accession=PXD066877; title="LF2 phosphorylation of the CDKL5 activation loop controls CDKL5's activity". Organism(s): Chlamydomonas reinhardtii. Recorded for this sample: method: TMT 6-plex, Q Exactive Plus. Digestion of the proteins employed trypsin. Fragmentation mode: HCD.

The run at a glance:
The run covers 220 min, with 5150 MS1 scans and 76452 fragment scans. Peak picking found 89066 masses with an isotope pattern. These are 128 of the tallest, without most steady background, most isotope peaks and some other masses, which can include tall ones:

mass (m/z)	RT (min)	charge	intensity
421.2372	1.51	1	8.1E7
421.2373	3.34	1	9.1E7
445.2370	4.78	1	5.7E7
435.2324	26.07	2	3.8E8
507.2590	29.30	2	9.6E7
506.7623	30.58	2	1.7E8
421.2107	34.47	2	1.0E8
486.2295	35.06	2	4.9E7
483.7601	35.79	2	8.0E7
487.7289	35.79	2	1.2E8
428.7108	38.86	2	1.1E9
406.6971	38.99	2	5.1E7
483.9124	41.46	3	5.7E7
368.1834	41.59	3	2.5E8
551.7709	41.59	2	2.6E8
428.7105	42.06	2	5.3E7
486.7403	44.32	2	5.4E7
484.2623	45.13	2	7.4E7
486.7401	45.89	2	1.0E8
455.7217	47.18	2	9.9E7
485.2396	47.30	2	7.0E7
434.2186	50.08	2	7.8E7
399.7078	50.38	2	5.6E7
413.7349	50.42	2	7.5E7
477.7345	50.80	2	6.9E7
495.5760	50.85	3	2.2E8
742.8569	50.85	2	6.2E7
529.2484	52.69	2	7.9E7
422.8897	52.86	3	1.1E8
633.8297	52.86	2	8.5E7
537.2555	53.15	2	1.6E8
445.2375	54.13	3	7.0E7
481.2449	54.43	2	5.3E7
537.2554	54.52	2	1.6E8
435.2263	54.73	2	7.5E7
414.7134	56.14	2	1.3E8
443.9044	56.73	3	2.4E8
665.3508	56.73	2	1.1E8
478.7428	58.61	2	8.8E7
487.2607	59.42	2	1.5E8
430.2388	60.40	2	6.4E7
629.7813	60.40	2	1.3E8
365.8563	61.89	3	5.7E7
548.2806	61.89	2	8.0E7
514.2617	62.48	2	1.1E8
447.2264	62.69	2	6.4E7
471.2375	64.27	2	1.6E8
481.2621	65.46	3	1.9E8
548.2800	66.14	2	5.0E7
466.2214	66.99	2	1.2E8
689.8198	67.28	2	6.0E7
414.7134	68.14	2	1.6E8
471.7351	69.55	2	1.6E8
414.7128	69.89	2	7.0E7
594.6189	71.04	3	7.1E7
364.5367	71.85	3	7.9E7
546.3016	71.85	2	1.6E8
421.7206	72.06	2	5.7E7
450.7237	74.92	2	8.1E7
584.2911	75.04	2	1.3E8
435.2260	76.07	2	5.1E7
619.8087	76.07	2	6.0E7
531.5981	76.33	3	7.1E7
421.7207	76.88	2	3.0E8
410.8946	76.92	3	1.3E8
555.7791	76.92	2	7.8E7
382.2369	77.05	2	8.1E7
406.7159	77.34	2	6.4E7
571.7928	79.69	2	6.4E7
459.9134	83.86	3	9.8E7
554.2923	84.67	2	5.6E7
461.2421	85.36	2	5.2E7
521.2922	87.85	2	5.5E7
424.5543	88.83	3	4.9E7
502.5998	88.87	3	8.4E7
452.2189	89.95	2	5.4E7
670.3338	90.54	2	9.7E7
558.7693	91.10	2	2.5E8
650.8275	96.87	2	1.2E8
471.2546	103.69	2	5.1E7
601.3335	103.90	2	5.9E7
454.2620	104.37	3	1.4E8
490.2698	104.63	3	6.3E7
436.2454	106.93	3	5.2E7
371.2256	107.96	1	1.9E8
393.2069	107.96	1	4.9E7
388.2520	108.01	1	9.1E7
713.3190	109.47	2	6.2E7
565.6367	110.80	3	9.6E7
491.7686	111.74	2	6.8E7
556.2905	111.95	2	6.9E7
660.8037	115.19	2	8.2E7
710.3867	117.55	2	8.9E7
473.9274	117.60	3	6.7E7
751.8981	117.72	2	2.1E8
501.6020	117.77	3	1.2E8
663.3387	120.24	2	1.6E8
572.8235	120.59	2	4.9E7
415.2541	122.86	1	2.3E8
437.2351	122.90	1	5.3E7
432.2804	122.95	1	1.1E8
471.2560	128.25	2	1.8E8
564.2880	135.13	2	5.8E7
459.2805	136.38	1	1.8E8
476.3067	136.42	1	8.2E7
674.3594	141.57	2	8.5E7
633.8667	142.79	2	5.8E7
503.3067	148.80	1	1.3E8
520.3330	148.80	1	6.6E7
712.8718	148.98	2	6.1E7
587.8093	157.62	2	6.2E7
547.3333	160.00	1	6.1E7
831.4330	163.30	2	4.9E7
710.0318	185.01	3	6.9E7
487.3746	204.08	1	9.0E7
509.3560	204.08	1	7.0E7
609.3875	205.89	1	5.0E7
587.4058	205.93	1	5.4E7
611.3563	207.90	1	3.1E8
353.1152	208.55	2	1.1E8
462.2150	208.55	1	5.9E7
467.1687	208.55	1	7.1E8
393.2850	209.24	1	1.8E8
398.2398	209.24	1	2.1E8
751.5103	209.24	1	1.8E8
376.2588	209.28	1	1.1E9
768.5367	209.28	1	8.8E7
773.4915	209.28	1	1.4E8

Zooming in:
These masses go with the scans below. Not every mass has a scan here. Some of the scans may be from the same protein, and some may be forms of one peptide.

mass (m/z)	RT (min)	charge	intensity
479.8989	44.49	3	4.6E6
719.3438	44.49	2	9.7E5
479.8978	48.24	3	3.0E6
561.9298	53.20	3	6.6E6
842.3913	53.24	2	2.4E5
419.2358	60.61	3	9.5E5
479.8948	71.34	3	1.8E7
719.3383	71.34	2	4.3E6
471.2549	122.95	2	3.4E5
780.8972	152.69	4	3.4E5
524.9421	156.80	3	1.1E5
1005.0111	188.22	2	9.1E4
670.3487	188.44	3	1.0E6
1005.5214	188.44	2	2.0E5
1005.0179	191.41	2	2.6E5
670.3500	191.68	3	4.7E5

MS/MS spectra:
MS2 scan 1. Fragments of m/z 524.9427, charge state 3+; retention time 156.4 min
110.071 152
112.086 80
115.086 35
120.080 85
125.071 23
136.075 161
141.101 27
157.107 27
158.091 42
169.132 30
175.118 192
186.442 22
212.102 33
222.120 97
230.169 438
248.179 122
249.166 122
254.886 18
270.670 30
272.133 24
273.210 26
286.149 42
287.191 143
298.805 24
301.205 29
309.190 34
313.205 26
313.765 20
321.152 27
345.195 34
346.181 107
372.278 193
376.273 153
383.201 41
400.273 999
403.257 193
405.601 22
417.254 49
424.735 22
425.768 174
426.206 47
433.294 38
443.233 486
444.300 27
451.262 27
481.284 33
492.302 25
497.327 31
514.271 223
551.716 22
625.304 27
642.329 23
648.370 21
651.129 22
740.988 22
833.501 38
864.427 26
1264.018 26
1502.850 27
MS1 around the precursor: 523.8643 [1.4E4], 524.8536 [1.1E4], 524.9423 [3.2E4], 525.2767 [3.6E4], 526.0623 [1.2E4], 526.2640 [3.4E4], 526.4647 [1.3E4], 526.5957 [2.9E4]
Annotated peaks: 175.118 = y1 +R, 346.181 = y4 +GGG, 443.233 = y5 +P, 222.120 = y5^2+, 514.271 = y6 +A, 642.329 = y7 +Q, 287.191 = b1 +(+229.16)-G, 400.273 = b2 +L, 497.327 = b3 +P, 157.107 = y1-H2O, 158.091 = y1-NH3, 272.133 = y3-NH3, 426.206 = y5-NH3, 625.304 = y7-NH3, 833.501 = b7-H3PO4, 372.278 = a2, 212.102 = internal PGG, 112.086 = imm(R-NH3), 230.169 = tag ion
First choice: (+229.16)-GLPPLS(+79.97)GQAPGGGR
P(correct): 0.99
From: Uncharacterized protein (CHLRE_01g009850v5, A0A2K3E5B7)

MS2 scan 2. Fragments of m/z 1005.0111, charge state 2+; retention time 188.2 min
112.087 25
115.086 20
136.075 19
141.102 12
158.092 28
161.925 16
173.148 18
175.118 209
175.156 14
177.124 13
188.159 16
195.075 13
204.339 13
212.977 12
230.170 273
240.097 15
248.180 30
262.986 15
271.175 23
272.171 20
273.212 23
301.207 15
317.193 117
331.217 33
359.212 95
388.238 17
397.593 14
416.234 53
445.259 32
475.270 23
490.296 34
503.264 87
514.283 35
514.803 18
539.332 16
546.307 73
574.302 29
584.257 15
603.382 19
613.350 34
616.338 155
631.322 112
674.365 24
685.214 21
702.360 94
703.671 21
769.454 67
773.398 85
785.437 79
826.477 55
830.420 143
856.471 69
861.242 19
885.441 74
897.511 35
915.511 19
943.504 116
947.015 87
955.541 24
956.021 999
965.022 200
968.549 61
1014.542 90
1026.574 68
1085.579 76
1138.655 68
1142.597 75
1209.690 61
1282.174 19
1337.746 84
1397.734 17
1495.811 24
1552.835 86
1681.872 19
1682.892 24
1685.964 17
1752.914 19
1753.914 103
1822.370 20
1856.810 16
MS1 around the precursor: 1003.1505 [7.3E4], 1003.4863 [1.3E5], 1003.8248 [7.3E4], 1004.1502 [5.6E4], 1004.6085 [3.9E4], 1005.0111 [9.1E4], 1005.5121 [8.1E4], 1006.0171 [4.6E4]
Annotated peaks: 175.118 = y1 +R, 490.296 = y4 +TTI, 603.382 = y5 +L, 359.212 = b1 +(+229.16)-E, 416.234 = b2 +G, 503.264 = b3 +S, 574.302 = b4 +A, 631.322 = b5 +G, 702.360 = b6 +A, 773.398 = b7 +A, 830.420 = b8 +G, 943.504 = b9 +L, 1014.542 = b10 +A, 1085.579 = b11 +A, 1142.597 = b12 +G, 158.092 = y1-NH3, 271.175 = y2-NH3, 769.454 = y7-H3PO4, 826.477 = y8-H3PO4, 897.511 = y9-H3PO4, 968.549 = y10-H3PO4, 1138.655 = y12-H3PO4, 1209.690 = y13-H3PO4, 1337.746 = y15-H3PO4, 1495.811 = y17-H3PO4, 1552.835 = y18-H3PO4, 331.217 = a1, 388.238 = a2, 475.270 = a3, 546.307 = a4, 674.365 = a6, 915.511 = a9, 956.021 = prec-H3PO4^2+, 112.087 = imm(R-NH3), 230.170 = tag ion
First choice: (+229.16)-EGSAGAAGLAAGPS(+79.97)LTTIR
P(correct): 0.90
From: Uncharacterized protein (CHLRE_01g009850v5, A0A2K3E5B7)

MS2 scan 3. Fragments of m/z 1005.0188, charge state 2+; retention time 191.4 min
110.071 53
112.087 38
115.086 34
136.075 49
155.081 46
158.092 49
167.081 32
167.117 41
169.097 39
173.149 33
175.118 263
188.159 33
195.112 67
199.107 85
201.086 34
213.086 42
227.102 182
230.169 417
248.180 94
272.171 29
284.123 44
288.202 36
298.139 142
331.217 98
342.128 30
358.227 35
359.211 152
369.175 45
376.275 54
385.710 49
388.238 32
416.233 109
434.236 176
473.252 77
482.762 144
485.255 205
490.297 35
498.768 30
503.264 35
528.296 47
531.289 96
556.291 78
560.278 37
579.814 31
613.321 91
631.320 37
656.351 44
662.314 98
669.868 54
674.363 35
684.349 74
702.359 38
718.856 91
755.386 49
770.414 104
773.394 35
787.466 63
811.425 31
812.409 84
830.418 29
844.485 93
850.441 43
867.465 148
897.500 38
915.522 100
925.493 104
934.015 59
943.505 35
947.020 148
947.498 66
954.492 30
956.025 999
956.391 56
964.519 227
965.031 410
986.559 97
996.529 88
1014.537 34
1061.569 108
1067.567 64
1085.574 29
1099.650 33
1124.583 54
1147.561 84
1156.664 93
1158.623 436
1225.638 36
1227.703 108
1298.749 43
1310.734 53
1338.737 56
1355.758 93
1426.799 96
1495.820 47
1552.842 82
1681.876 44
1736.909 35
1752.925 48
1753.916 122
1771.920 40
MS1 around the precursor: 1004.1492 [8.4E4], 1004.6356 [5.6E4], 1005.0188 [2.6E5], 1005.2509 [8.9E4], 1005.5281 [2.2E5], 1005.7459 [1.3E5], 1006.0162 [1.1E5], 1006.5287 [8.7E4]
Same precursor as scan 2, but 3 min later. A modification may sit on another residue here, which would move the fragments between the two sites. Shared peaks include scan 2's b1, b2, y1 and y4.
Annotated peaks: 175.118 = y1 +R, 288.202 = y2 +I, 490.297 = y4 +TT, 787.466 = y7 +PSL, 844.485 = y8 +G, 915.522 = y9 +A, 986.559 = y10 +A, 1099.650 = y11 +L, 1156.664 = y12 +G, 1227.703 = y13 +A, 1298.749 = y14 +A, 1355.758 = y15 +G, 1426.799 = y16 +A, 359.211 = b1 +(+229.16)-E, 416.233 = b2 +G, 158.092 = y1-NH3, 1338.737 = y15-NH3, 669.868 = y15-NH3^2+, 1495.820 = y17-H3PO4, 1552.842 = y18-H3PO4, 485.255 = b3-H3PO4, 556.291 = b4-H3PO4, 684.349 = b6-H3PO4, 755.386 = b7-H3PO4, 812.409 = b8-H3PO4, 925.493 = b9-H3PO4, 996.529 = b10-H3PO4, 1067.567 = b11-H3PO4, 1124.583 = b12-H3PO4, 331.217 = a1, 388.238 = a2, 956.025 = prec-H3PO4^2+, 155.081 = internal GP, 112.087 = imm(R-NH3), 230.169 = tag ion
First choice: (+229.16)-EGS(+79.97)AGAAGLAAGPSLTTIR
P(correct): 0.99
From: Uncharacterized protein (CHLRE_01g009850v5, A0A2K3E5B7)

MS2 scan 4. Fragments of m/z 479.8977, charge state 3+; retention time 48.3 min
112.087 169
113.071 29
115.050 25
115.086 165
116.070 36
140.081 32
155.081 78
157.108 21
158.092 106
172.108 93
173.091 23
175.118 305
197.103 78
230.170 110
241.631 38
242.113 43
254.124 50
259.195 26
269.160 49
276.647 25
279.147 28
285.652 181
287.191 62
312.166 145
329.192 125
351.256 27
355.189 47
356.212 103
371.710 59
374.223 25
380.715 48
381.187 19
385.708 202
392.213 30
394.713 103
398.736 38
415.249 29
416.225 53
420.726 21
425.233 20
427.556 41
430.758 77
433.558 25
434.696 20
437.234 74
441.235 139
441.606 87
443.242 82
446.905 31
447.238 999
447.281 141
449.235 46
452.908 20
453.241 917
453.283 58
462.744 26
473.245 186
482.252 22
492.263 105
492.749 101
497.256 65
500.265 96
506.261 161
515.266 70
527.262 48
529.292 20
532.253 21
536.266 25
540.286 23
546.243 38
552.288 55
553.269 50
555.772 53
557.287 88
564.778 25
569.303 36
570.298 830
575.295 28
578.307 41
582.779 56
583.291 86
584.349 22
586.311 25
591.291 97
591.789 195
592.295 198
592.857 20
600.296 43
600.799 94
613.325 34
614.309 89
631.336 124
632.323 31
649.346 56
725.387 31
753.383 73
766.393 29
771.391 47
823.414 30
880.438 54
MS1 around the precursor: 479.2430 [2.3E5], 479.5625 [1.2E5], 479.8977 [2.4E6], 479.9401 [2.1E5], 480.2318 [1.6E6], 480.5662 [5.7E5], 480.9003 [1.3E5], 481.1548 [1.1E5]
Annotated peaks: 175.118 = y1 +R, 329.192 = y3 +PG, 416.225 = y4 +S, 473.245 = y5 +G, 570.298 = y6 +P, 285.652 = y6^2+, 392.213 = y8^2+ +GR, 420.726 = y9^2+ +G, 449.235 = y10^2+ +G, 287.191 = b1 +(+229.16)-G, 374.223 = b2 +S, 434.696 = b7^2+, 157.108 = y1-H2O, 158.092 = y1-NH3, 312.166 = y3-NH3, 552.288 = y6-H2O, 553.269 = y6-NH3, 276.647 = y6-H2O^2+, 355.189 = y7-NH3^2+, 766.393 = y8-NH3, 823.414 = y9-NH3, 880.438 = y10-NH3, 527.262 = y12-H3PO4^2+, 356.212 = b2-H2O, 443.242 = b3-H3PO4, 500.265 = b4-H3PO4, 557.287 = b5-H3PO4, 614.309 = b6-H3PO4, 385.708 = b7-H3PO4^2+, 462.744 = b9-H3PO4^2+, 506.261 = b10-H3PO4^2+, 546.243 = b10-H2O^2+, 259.195 = a1, 447.238 = prec-H3PO4^3+, 115.050 = internal GG, 155.081 = internal PG, 242.113 = internal PGS, 112.087 = imm(R-NH3), 230.170 = tag ion
First choice: (+229.16)-GSS(+79.97)GGGRPGSPGR
P(correct): 0.55
Not ruled out: (+229.16)-GS(+79.97)SGGGRPGSPGR - 0.40
From: Uncharacterized protein (CHLRE_01g009850v5, A0A2K3E5B7)

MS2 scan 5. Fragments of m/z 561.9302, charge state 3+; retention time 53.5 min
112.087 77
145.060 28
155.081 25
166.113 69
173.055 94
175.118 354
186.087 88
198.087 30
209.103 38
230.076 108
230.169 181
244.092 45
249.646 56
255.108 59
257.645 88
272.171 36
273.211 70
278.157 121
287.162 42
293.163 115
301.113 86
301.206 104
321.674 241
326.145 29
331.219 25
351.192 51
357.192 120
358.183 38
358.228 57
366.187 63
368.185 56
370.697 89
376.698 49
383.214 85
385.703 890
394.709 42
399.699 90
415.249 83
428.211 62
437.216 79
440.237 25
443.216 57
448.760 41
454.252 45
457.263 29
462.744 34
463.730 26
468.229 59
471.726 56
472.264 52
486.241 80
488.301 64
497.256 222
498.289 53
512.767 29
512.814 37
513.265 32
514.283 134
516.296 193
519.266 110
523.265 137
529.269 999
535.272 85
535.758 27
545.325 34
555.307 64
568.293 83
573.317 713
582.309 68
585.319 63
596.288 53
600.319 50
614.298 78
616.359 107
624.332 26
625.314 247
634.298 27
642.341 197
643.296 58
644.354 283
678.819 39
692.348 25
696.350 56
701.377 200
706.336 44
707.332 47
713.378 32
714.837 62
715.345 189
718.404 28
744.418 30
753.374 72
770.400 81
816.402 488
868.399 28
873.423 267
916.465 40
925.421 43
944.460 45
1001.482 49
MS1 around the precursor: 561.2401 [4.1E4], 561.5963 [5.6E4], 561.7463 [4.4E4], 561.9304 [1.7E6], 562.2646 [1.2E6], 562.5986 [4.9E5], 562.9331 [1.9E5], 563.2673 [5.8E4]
Annotated peaks: 175.118 = y1 +R, 331.219 = y2 +R, 166.113 = y2^2+, 301.206 = b1 +(+229.16)-A, 358.228 = b2 +G, 415.249 = b3 +G, 516.296 = b4 +T, 573.317 = b5 +G, 644.354 = b6 +A, 701.377 = b7 +G, 816.402 = b8 +D, 873.423 = b9 +G, 944.460 = b10 +A, 1001.482 = b11 +G, 457.263 = y4-H3PO4, 514.283 = y5-H3PO4, 257.645 = y5-H3PO4^2+, 585.319 = y6-H3PO4, 293.163 = y6-H3PO4^2+, 642.341 = y7-H3PO4, 321.674 = y7-H3PO4^2+, 713.378 = y8-H3PO4, 357.192 = y8-H3PO4^2+, 770.400 = y9-H3PO4, 385.703 = y9-H3PO4^2+, 443.216 = y10-H3PO4^2+, 471.726 = y11-H3PO4^2+, 535.758 = y13-H3PO4^2+, 643.296 = y16-H3PO4^2+, 498.289 = b4-H2O, 555.307 = b5-H2O, 273.211 = a1, 488.301 = a4, 545.325 = a5, 616.359 = a6, 916.465 = a10, 529.269 = prec-H3PO4^3+, 145.060 = internal GD-CO, 173.055 = internal GD, 186.087 = internal GAG, 230.076 = internal GDG, 244.092 = internal AGD, 301.113 = internal GAGD, 112.087 = imm(R-NH3), 230.169 = tag ion
First choice: (+229.16)-AGGTGAGDGAGAGGS(+79.97)RR
P(correct): 0.99
From: Uncharacterized protein (CHLRE_01g009850v5, A0A2K3E5B7)

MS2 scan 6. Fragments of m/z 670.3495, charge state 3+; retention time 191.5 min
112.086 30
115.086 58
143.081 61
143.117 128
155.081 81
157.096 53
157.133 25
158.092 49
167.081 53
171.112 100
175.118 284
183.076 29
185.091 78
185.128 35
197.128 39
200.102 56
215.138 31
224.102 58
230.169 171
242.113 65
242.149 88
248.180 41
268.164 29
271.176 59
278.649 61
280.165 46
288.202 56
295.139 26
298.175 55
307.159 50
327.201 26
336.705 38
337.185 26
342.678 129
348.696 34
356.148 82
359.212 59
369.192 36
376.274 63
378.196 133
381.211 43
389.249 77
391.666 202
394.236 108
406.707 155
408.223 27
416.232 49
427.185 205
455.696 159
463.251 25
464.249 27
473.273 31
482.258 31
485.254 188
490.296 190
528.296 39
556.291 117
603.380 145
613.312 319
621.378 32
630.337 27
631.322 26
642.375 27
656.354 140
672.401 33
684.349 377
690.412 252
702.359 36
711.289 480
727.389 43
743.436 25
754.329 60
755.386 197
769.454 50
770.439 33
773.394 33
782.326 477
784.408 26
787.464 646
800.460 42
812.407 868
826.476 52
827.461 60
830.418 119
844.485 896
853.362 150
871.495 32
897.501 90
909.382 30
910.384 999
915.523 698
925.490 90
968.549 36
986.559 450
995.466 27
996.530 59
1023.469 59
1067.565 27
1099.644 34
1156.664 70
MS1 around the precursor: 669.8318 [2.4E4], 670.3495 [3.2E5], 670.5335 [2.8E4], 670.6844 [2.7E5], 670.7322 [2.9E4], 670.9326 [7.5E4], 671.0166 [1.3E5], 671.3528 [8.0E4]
The same neutral mass as scan 3, in a different charge state and at about the same time. The peaks in common include scan 3's y2, y4, y7, y8, y9, y10, y11 and y12.
Annotated peaks: 175.118 = y1 +R, 288.202 = y2 +I, 389.249 = y3 +T, 490.296 = y4 +T, 603.380 = y5 +L, 690.412 = y6 +S, 787.464 = y7 +P, 394.236 = y7^2+, 844.485 = y8 +G, 915.523 = y9 +A, 986.559 = y10 +A, 1099.644 = y11 +L, 1156.664 = y12 +G, 359.212 = b1 +(+229.16)-E, 416.232 = b2 +G, 711.289 = b5 +S(+79.97)AG, 782.326 = b6 +A, 853.362 = b7 +A, 910.384 = b8 +G, 1023.469 = b9 +L, 158.092 = y1-NH3, 271.176 = y2-NH3, 473.273 = y4-NH3, 672.401 = y6-H2O, 336.705 = y6-H2O^2+, 769.454 = y7-H2O, 770.439 = y7-NH3, 826.476 = y8-H2O, 827.461 = y8-NH3, 968.549 = y10-H2O, 485.254 = b3-H3PO4, 556.291 = b4-H3PO4, 613.312 = b5-H3PO4, 684.349 = b6-H3PO4, 755.386 = b7-H3PO4, 812.407 = b8-H3PO4, 925.490 = b9-H3PO4, 996.530 = b10-H3PO4, 1067.565 = b11-H3PO4, 754.329 = a6, 995.466 = a9, 115.086 = internal AA-CO, 143.081 = internal AA, 143.117 = internal GL-CO, 155.081 = internal GP, 157.096 = internal PS-CO, 157.133 = internal LA-CO, 167.081 = internal PS-H2O, 171.112 = internal GL, 185.091 = internal PS, 185.128 = internal LA, 197.128 = internal LT-H2O, 200.102 = internal AGA, 215.138 = internal LT, 224.102 = internal GPS-H2O, 242.113 = internal GPS, 242.149 = internal AGL, 280.165 = internal PSL-H2O, 298.175 = internal PSL, 112.086 = imm(R-NH3), 230.169 = tag ion
First choice: (+229.16)-EGS(+79.97)AGAAGLAAGPSLTTIR
P(correct): 0.99
From: Uncharacterized protein (CHLRE_01g009850v5, A0A2K3E5B7)

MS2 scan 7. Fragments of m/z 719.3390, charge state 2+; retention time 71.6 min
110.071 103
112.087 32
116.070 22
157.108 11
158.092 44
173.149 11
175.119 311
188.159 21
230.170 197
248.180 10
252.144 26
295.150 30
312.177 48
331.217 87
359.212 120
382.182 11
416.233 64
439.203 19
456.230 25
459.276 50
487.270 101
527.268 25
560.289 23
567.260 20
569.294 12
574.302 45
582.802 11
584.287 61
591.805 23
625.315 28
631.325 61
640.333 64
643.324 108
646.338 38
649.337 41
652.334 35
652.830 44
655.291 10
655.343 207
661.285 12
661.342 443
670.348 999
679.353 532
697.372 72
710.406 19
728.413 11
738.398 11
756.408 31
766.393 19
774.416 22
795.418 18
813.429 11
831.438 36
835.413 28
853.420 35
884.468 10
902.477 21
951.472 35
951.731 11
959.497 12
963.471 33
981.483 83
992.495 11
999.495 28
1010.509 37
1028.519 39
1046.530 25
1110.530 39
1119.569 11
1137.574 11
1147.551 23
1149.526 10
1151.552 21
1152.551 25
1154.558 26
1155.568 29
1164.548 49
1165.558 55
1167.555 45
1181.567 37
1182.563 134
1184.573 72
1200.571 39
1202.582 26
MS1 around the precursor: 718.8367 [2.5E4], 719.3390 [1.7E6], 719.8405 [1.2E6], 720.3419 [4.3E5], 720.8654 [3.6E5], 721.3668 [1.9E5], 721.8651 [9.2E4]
Annotated peaks: 175.119 = y1 +R, 312.177 = y2 +H, 456.230 = y4 +GS, 527.268 = y5 +A, 584.287 = y6 +G, 697.372 = y7 +I, 359.212 = b1 +(+229.16)-E, 416.233 = b2 +G, 487.270 = b3 +A, 574.302 = b4 +S, 157.108 = y1-H2O, 158.092 = y1-NH3, 295.150 = y2-NH3, 382.182 = y3-NH3, 439.203 = y4-NH3, 567.260 = y6-NH3, 766.393 = y8-H3PO4, 853.420 = y9-H3PO4, 981.483 = y11-H3PO4, 643.324 = b5-H3PO4, 756.408 = b6-H3PO4, 813.429 = b7-H3PO4, 884.468 = b8-H3PO4, 1028.519 = b10-H3PO4, 331.217 = a1, 459.276 = a3, 670.348 = prec-H3PO4^2+, 110.071 = imm(H), 112.087 = imm(R-NH3), 230.170 = tag ion
First choice: (+229.16)-EGASS(+79.97)IGAGSHR
P(correct): 0.98
From: Uncharacterized protein (CHLRE_01g009850v5, A0A2K3E5B7)

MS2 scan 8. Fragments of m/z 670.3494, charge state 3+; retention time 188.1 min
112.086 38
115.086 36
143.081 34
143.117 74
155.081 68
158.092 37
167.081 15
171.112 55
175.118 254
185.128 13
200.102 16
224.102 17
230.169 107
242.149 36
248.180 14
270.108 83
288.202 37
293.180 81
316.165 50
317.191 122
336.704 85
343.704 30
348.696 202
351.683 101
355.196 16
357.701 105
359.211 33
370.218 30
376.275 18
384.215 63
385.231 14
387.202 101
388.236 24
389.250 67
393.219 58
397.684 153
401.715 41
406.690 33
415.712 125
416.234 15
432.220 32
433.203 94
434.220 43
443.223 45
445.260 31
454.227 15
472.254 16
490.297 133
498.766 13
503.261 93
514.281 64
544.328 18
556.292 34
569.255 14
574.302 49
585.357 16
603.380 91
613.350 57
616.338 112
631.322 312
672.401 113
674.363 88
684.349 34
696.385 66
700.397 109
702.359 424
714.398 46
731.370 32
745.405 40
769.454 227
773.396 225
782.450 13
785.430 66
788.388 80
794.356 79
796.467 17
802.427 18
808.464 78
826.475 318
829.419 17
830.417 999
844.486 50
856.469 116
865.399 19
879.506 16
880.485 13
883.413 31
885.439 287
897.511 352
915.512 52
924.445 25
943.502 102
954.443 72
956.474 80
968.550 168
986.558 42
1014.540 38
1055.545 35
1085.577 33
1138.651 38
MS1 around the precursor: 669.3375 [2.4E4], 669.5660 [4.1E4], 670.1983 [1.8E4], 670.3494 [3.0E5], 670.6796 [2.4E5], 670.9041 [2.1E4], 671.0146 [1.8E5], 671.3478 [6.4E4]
The same precursor as scan 6, but 3 min earlier. A modification may sit on another residue here, which would move the fragments between the two sites. The peaks in common include scan 6's b1, b2, y1, y2, y3, y4 and y5.
Annotated peaks: 175.118 = y1 +R, 288.202 = y2 +I, 389.250 = y3 +T, 490.297 = y4 +T, 603.380 = y5 +L, 434.220 = y7^2+ +PS(+79.97), 924.445 = y8 +G, 359.211 = b1 +(+229.16)-E, 416.234 = b2 +G, 503.261 = b3 +S, 574.302 = b4 +A, 631.322 = b5 +G, 702.359 = b6 +A, 773.396 = b7 +A, 830.417 = b8 +G, 943.502 = b9 +L, 1014.540 = b10 +A, 1085.577 = b11 +A, 158.092 = y1-NH3, 672.401 = y6-H3PO4, 336.704 = y6-H3PO4^2+, 769.454 = y7-H3PO4, 385.231 = y7-H3PO4^2+, 826.475 = y8-H3PO4, 897.511 = y9-H3PO4, 968.550 = y10-H3PO4, 1138.651 = y12-H3PO4, 556.292 = b4-H2O, 684.349 = b6-H2O, 388.236 = a2, 674.363 = a6, 745.405 = a7, 802.427 = a8, 915.512 = a9, 115.086 = internal AA-CO, 143.081 = internal AA, 143.117 = internal GL-CO, 155.081 = internal GP, 171.112 = internal GL, 185.128 = internal LA, 200.102 = internal AGA, 242.149 = internal AGL, 112.086 = imm(R-NH3), 230.169 = tag ion
First choice: (+229.16)-EGSAGAAGLAAGPS(+79.97)LTTIR
P(correct): 0.99
From: Uncharacterized protein (CHLRE_01g009850v5, A0A2K3E5B7)

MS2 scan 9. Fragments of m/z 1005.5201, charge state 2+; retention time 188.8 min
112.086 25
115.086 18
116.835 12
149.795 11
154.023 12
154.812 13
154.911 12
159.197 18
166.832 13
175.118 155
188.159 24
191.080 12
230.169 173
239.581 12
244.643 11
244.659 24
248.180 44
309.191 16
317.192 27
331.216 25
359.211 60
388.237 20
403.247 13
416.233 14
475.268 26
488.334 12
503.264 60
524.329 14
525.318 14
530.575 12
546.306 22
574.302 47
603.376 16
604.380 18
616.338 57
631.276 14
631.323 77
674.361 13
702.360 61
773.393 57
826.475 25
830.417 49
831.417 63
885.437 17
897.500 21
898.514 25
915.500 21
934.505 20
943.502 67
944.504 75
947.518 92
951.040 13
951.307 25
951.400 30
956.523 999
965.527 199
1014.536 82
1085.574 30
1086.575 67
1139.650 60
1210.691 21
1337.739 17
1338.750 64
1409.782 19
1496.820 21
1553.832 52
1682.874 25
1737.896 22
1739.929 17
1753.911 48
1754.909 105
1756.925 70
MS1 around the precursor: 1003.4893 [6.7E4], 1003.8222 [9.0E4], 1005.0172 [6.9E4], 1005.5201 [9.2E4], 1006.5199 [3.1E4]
Annotated peaks: 175.118 = y1 +R, 603.376 = y5, 359.211 = b1 +(+229.16)-E, 416.233 = b2 +G, 503.264 = b3 +S, 574.302 = b4 +A, 631.323 = b5 +G, 702.360 = b6 +A, 773.393 = b7 +A, 830.417 = b8 +G, 943.502 = b9 +L, 1014.536 = b10 +A, 1085.574 = b11 +A, 826.475 = y8-H3PO4, 1337.739 = y15-H3PO4, 331.216 = a1, 388.237 = a2, 475.268 = a3, 546.306 = a4, 674.361 = a6, 915.500 = a9, 112.086 = imm(R-NH3), 230.169 = tag ion, 604.380 = y5 isotope, 831.417 = b8 isotope, 944.504 = b9 isotope, 1086.575 = b11 isotope, 1338.750 = y15-H3PO4 isotope
First choice: (+229.16)-EGSAGAAGLAAGPS(+79.97)LTTIR at M+1
P(correct): 0.85
Not ruled out: (+229.16)-EGSAGAAGLAAGPSLT(+79.97)TIR at M+1 - 0.05; (+229.16)-EGSAGAAGLAAGPSLTT(+79.97)IR at M+1 - 0.05
From: Uncharacterized protein (CHLRE_01g009850v5, A0A2K3E5B7)

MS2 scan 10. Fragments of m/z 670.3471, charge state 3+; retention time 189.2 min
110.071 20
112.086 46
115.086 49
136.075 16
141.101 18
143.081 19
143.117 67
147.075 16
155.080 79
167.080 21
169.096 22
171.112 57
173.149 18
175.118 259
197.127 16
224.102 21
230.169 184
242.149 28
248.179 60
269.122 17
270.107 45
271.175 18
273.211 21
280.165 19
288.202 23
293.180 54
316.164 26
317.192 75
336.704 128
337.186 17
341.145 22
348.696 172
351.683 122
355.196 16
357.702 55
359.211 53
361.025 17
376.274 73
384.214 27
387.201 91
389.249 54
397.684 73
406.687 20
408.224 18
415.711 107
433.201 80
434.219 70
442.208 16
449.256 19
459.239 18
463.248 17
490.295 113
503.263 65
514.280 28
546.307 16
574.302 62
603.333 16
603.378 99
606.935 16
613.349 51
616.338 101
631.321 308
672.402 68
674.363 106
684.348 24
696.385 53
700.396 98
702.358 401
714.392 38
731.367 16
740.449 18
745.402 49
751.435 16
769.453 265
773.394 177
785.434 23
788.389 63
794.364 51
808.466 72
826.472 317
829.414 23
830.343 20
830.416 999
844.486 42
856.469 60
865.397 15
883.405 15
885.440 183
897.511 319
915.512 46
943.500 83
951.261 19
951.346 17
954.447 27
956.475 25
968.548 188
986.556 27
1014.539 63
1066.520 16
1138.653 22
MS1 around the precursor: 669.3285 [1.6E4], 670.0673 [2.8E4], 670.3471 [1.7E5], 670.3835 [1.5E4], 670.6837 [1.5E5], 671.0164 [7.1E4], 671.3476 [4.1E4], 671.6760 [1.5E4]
Same neutral mass as scan 3, in a different charge state, but 2 min earlier. A modification may sit on another residue here, which would move the fragments between the two sites. The peaks in common include that scan's b1, y1, y2 and y4.
Annotated peaks: 175.118 = y1 +R, 288.202 = y2 +I, 389.249 = y3 +T, 490.295 = y4 +T, 603.378 = y5 +L, 434.219 = y7^2+ +PS(+79.97), 1066.520 = y10 +AAG, 359.211 = b1 +(+229.16)-E, 503.263 = b3 +GS, 574.302 = b4 +A, 631.321 = b5 +G, 702.358 = b6 +A, 773.394 = b7 +A, 830.416 = b8 +G, 943.500 = b9 +L, 1014.539 = b10 +A, 271.175 = y2-NH3, 672.402 = y6-H3PO4, 336.704 = y6-H3PO4^2+, 769.453 = y7-H3PO4, 826.472 = y8-H3PO4, 897.511 = y9-H3PO4, 449.256 = y9-H3PO4^2+, 968.548 = y10-H3PO4, 1138.653 = y12-H3PO4, 788.389 = y17-H2O^2+, 684.348 = b6-H2O, 546.307 = a4, 674.363 = a6, 745.402 = a7, 115.086 = internal AA-CO, 143.081 = internal AA, 143.117 = internal GL-CO, 155.080 = internal GP, 171.112 = internal GL, 242.149 = internal AGL, 112.086 = imm(R-NH3), 230.169 = tag ion
First choice: (+229.16)-EGSAGAAGLAAGPS(+79.97)LTTIR
P(correct): 0.99
From: Uncharacterized protein (CHLRE_01g009850v5, A0A2K3E5B7)

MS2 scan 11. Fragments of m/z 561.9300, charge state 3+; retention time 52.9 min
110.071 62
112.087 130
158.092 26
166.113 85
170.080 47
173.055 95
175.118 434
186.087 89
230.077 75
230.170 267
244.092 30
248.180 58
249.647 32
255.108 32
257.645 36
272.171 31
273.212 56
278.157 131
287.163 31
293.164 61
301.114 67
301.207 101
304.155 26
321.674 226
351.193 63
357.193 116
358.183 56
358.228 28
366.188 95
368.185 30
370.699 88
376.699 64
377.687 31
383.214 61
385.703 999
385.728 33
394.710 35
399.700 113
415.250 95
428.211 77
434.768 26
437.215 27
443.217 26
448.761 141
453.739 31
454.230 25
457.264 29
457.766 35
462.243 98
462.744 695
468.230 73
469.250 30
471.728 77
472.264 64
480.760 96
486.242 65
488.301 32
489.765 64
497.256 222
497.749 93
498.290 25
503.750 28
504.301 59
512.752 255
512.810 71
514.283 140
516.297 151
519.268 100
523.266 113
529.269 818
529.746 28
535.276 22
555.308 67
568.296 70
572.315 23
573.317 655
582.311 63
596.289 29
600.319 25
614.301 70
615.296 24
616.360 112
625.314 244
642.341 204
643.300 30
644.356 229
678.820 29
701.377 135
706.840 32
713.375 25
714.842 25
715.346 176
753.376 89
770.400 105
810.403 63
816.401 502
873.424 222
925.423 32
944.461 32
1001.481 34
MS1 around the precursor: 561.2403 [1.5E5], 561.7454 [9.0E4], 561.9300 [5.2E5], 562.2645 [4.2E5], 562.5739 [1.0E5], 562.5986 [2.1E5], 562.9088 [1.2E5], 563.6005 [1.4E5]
The same precursor as scan 5. Shared peaks include that scan's b6, b7, b8, b9, b10, b11, y1 and y2^2+.
Annotated peaks: 175.118 = y1 +R, 166.113 = y2^2+ +R, 301.207 = b1 +(+229.16)-A, 358.228 = b2 +G, 415.250 = b3 +G, 516.297 = b4 +T, 573.317 = b5 +G, 644.356 = b6 +A, 701.377 = b7 +G, 816.401 = b8 +D, 873.424 = b9 +G, 944.461 = b10 +A, 1001.481 = b11 +G, 158.092 = y1-NH3, 457.264 = y4-H3PO4, 514.283 = y5-H3PO4, 257.645 = y5-H3PO4^2+, 293.164 = y6-H3PO4^2+, 642.341 = y7-H3PO4, 321.674 = y7-H3PO4^2+, 713.375 = y8-H3PO4, 357.193 = y8-H3PO4^2+, 770.400 = y9-H3PO4, 385.703 = y9-H3PO4^2+, 443.217 = y10-H3PO4^2+, 471.728 = y11-H3PO4^2+, 643.300 = y16-H3PO4^2+, 498.290 = b4-H2O, 555.308 = b5-H2O, 273.212 = a1, 488.301 = a4, 616.360 = a6, 529.269 = prec-H3PO4^3+, 173.055 = internal GD, 186.087 = internal GAG, 230.077 = internal GDG, 244.092 = internal AGD, 301.114 = internal GAGD, 112.087 = imm(R-NH3), 230.170 = tag ion
First choice: (+229.16)-AGGTGAGDGAGAGGS(+79.97)RR
P(correct): 0.99
From: Uncharacterized protein (CHLRE_01g009850v5, A0A2K3E5B7)

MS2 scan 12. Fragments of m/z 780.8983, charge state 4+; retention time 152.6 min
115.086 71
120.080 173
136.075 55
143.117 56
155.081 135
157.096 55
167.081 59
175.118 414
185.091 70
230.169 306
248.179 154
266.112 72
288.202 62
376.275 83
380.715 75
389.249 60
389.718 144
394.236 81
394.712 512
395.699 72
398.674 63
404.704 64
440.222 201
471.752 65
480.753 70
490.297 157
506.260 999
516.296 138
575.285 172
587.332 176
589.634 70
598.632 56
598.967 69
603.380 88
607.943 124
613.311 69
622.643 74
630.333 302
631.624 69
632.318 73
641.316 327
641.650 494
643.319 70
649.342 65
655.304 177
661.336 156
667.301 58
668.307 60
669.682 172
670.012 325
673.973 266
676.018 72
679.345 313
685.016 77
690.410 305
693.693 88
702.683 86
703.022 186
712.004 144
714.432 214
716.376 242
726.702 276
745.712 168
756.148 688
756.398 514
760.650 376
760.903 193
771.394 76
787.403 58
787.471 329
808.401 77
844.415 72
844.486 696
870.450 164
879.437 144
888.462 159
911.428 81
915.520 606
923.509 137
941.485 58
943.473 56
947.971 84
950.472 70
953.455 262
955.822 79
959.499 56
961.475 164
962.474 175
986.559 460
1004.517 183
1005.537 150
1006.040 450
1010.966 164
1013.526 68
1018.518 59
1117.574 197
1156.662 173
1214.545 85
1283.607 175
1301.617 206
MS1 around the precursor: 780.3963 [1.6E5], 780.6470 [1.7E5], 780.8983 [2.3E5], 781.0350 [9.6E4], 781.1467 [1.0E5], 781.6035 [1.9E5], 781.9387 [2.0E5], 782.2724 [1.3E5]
Annotated peaks: 175.118 = y1 +R, 288.202 = y2 +I, 389.249 = y3 +T, 490.297 = y4 +T, 603.380 = y5 +L, 690.410 = y6 +S, 787.471 = y7 +P, 394.236 = y7^2+, 844.486 = y8 +G, 915.520 = y9 +A, 986.559 = y10 +A, 1156.662 = y12 +GL, 1005.537 = y22^2+, 632.318 = b6, 394.712 = b7^2+ +R, 471.752 = b9^2+ +PG, 673.973 = b21^3+, 771.394 = b7-NH3, 506.260 = b10-H3PO4^2+, 961.475 = b21-H3PO4^2+, 440.222 = internal PGRE, 230.169 = tag ion, 1006.040 = y22^2+ isotope
First choice: (+229.16)-GSSGGGRPGS(+79.97)PGREGSAGAAGLAAGPSLTTIR at M+2
P(correct): 0.99
From: Uncharacterized protein (CHLRE_01g009850v5, A0A2K3E5B7)

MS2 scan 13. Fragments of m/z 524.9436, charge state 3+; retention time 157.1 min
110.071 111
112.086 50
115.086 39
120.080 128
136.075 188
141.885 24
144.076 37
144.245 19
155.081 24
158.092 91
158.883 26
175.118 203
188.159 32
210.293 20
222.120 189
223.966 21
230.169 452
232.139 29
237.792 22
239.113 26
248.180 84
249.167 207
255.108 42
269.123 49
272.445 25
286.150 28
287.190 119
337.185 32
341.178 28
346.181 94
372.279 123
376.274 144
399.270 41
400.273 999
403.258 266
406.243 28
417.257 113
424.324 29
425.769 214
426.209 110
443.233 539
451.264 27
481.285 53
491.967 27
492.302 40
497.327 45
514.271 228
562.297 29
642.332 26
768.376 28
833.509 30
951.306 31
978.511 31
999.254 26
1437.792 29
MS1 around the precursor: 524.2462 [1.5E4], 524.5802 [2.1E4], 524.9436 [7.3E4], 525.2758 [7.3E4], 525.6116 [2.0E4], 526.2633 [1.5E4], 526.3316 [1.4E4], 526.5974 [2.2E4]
The same precursor as scan 1. Recurring here: that scan's b2, b3, y1, y4, y5, y5^2+, y6 and y7.
Annotated peaks: 175.118 = y1 +R, 232.139 = y2 +G, 346.181 = y4 +GG, 443.233 = y5 +P, 222.120 = y5^2+, 514.271 = y6 +A, 642.332 = y7 +Q, 287.190 = b1 +(+229.16)-G, 400.273 = b2 +L, 497.327 = b3 +P, 158.092 = y1-NH3, 426.209 = y5-NH3, 768.376 = y9-H3PO4, 978.511 = y11-H3PO4, 833.509 = b7-H3PO4, 372.279 = a2, 155.081 = internal PG, 269.123 = internal PGGG, 112.086 = imm(R-NH3), 230.169 = tag ion
First choice: (+229.16)-GLPPLS(+79.97)GQAPGGGR
P(correct): 0.99
From: Uncharacterized protein (CHLRE_01g009850v5, A0A2K3E5B7)

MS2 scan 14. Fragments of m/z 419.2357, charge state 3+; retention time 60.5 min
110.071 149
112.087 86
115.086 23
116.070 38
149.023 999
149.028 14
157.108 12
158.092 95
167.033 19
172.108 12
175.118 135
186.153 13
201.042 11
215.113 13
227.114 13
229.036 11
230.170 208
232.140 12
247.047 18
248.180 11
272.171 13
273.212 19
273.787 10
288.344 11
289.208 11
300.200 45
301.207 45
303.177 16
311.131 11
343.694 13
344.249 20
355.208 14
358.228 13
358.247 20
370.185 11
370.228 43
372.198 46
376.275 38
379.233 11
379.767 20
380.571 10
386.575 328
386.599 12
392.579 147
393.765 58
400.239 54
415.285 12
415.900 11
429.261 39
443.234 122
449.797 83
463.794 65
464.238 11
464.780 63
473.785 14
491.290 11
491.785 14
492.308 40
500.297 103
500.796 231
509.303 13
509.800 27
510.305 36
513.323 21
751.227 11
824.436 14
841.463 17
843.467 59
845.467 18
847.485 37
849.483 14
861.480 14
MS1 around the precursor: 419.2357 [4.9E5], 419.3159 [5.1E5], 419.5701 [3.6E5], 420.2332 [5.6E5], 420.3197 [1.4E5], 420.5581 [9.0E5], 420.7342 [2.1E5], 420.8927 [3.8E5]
Annotated peaks: 175.118 = y1 +R, 232.140 = y2 +G, 303.177 = y3 +A, 301.207 = b1 +(+229.16)-A, 358.228 = b2 +G, 358.247 = b3^2+ +K(+229.16), 393.765 = b4^2+ +A, 157.108 = y1-H2O, 158.092 = y1-NH3, 215.113 = y2-NH3, 372.198 = y4-H3PO4, 443.234 = y5-H3PO4, 429.261 = y7-H3PO4^2+, 463.794 = b6-H3PO4^2+, 492.308 = b7-H3PO4^2+, 273.212 = a1, 386.575 = prec-H3PO4^3+, 112.087 = imm(R-NH3), 230.170 = tag ion
First choice: (+229.16)-AGK(+229.16)AS(+79.97)AGR
P(correct): 0.98
From: Uncharacterized protein (CHLRE_01g009850v5, A0A2K3E5B7)

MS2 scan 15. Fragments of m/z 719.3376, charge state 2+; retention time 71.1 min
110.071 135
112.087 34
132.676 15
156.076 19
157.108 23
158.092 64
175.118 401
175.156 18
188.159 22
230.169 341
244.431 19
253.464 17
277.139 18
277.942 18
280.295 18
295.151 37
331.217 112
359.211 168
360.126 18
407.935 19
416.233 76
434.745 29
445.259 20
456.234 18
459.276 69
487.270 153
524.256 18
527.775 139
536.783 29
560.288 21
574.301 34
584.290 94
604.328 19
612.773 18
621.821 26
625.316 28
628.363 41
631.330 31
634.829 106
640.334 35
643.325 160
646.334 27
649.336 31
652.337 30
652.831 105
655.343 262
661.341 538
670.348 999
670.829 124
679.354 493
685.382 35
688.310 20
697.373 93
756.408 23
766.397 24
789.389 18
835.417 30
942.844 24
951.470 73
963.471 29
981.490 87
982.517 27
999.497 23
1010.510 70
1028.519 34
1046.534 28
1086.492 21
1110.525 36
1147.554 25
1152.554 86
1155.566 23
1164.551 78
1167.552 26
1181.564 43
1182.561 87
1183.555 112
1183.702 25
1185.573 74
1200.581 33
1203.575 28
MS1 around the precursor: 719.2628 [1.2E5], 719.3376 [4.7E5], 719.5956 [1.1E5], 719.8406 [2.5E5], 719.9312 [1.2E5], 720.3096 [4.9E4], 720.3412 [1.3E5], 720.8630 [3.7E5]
The same precursor as scan 7. Recurring here: scan 7's b1, b2, b3, b4, y1, y4, y6 and y7.
Annotated peaks: 175.118 = y1 +R, 456.234 = y4 +GSH, 584.290 = y6 +GA, 697.373 = y7 +I, 359.211 = b1 +(+229.16)-E, 416.233 = b2 +G, 487.270 = b3 +A, 574.301 = b4 +S, 157.108 = y1-H2O, 158.092 = y1-NH3, 295.151 = y2-NH3, 766.397 = y8-H3PO4, 981.490 = y11-H3PO4, 643.325 = b5-H3PO4, 756.408 = b6-H3PO4, 1028.519 = b10-H3PO4, 331.217 = a1, 459.276 = a3, 670.348 = prec-H3PO4^2+, 110.071 = imm(H), 112.087 = imm(R-NH3), 230.169 = tag ion
First choice: (+229.16)-EGASS(+79.97)IGAGSHR
P(correct): 0.98
From: Uncharacterized protein (CHLRE_01g009850v5, A0A2K3E5B7)

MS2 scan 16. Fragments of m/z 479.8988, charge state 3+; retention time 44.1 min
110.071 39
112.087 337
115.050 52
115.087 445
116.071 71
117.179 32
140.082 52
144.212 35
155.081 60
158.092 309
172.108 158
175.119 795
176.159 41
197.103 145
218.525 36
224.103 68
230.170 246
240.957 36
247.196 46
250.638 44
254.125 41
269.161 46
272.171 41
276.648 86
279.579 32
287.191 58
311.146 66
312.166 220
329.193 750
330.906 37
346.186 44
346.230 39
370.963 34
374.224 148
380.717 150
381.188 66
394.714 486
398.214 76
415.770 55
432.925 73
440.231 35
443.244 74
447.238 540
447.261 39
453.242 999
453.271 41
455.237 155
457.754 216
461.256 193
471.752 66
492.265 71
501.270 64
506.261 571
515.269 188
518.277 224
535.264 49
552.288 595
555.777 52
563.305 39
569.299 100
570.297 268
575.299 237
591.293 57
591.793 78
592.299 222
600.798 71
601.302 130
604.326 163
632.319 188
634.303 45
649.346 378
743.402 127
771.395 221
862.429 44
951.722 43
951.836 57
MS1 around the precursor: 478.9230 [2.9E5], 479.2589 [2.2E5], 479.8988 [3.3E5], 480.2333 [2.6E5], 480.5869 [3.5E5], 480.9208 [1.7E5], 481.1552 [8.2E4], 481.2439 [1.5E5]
Annotated peaks: 175.119 = y1 +R, 329.193 = y3 +PG, 287.191 = b1 +(+229.16)-G, 374.224 = b2 +S, 461.256 = b3 +S, 518.277 = b4 +G, 575.299 = b5 +G, 632.319 = b6 +G, 394.714 = b7^2+ +R, 443.244 = b8^2+ +P, 471.752 = b9^2+ +G, 158.092 = y1-NH3, 312.166 = y3-NH3, 398.214 = y4-H3PO4, 455.237 = y5-H3PO4, 552.288 = y6-H3PO4, 276.648 = y6-H3PO4^2+, 440.231 = y10-H3PO4^2+, 771.395 = b7-NH3, 506.261 = b10-H3PO4^2+, 346.230 = a2, 604.326 = a6, 447.238 = prec-H3PO4^3+, 115.050 = internal GG, 155.081 = internal PG, 112.087 = imm(R-NH3), 230.170 = tag ion
First choice: (+229.16)-GSSGGGRPGS(+79.97)PGR
P(correct): 0.99
From: Uncharacterized protein (CHLRE_01g009850v5, A0A2K3E5B7)

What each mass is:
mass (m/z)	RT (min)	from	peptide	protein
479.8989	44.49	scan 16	(+229.16)-GSSGGGRPGS(+79.97)PGR	Uncharacterized protein (A0A2K3E5B7)
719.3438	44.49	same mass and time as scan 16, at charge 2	(+229.16)-GSSGGGRPGS(+79.97)PGR	Uncharacterized protein (A0A2K3E5B7)
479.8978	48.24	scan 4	(+229.16)-GSS(+79.97)GGGRPGSPGR (site uncertain)	Uncharacterized protein (A0A2K3E5B7)
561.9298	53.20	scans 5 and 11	(+229.16)-AGGTGAGDGAGAGGS(+79.97)RR	Uncharacterized protein (A0A2K3E5B7)
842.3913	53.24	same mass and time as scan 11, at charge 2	(+229.16)-AGGTGAGDGAGAGGS(+79.97)RR	Uncharacterized protein (A0A2K3E5B7)
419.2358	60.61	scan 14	(+229.16)-AGK(+229.16)AS(+79.97)AGR	Uncharacterized protein (A0A2K3E5B7)
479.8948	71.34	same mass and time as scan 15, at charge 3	(+229.16)-EGASS(+79.97)IGAGSHR	Uncharacterized protein (A0A2K3E5B7)
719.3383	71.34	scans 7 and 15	(+229.16)-EGASS(+79.97)IGAGSHR	Uncharacterized protein (A0A2K3E5B7)
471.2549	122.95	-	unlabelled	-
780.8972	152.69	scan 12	(+229.16)-GSSGGGRPGS(+79.97)PGREGSAGAAGLAAGPSLTTIR at M+2	Uncharacterized protein (A0A2K3E5B7)
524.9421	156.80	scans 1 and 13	(+229.16)-GLPPLS(+79.97)GQAPGGGR	Uncharacterized protein (A0A2K3E5B7)
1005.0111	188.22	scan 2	(+229.16)-EGSAGAAGLAAGPS(+79.97)LTTIR	Uncharacterized protein (A0A2K3E5B7)
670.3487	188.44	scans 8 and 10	(+229.16)-EGSAGAAGLAAGPS(+79.97)LTTIR	Uncharacterized protein (A0A2K3E5B7)
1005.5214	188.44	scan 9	(+229.16)-EGSAGAAGLAAGPS(+79.97)LTTIR at M+1 (site uncertain)	Uncharacterized protein (A0A2K3E5B7)
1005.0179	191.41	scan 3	(+229.16)-EGS(+79.97)AGAAGLAAGPSLTTIR	Uncharacterized protein (A0A2K3E5B7)
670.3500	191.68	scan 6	(+229.16)-EGS(+79.97)AGAAGLAAGPSLTTIR	Uncharacterized protein (A0A2K3E5B7)

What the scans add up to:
- Scans 1, 2, 3, 4, 5, 6, 7, 8, 9, 10, 11, 12, 13, 14, 15 and 16: 7 peptides of Uncharacterized protein (CHLRE_01g009850v5, A0A2K3E5B7). These scans cover residues 313-324, 568-599, 648-669 and 730-746 of its 1216 residues.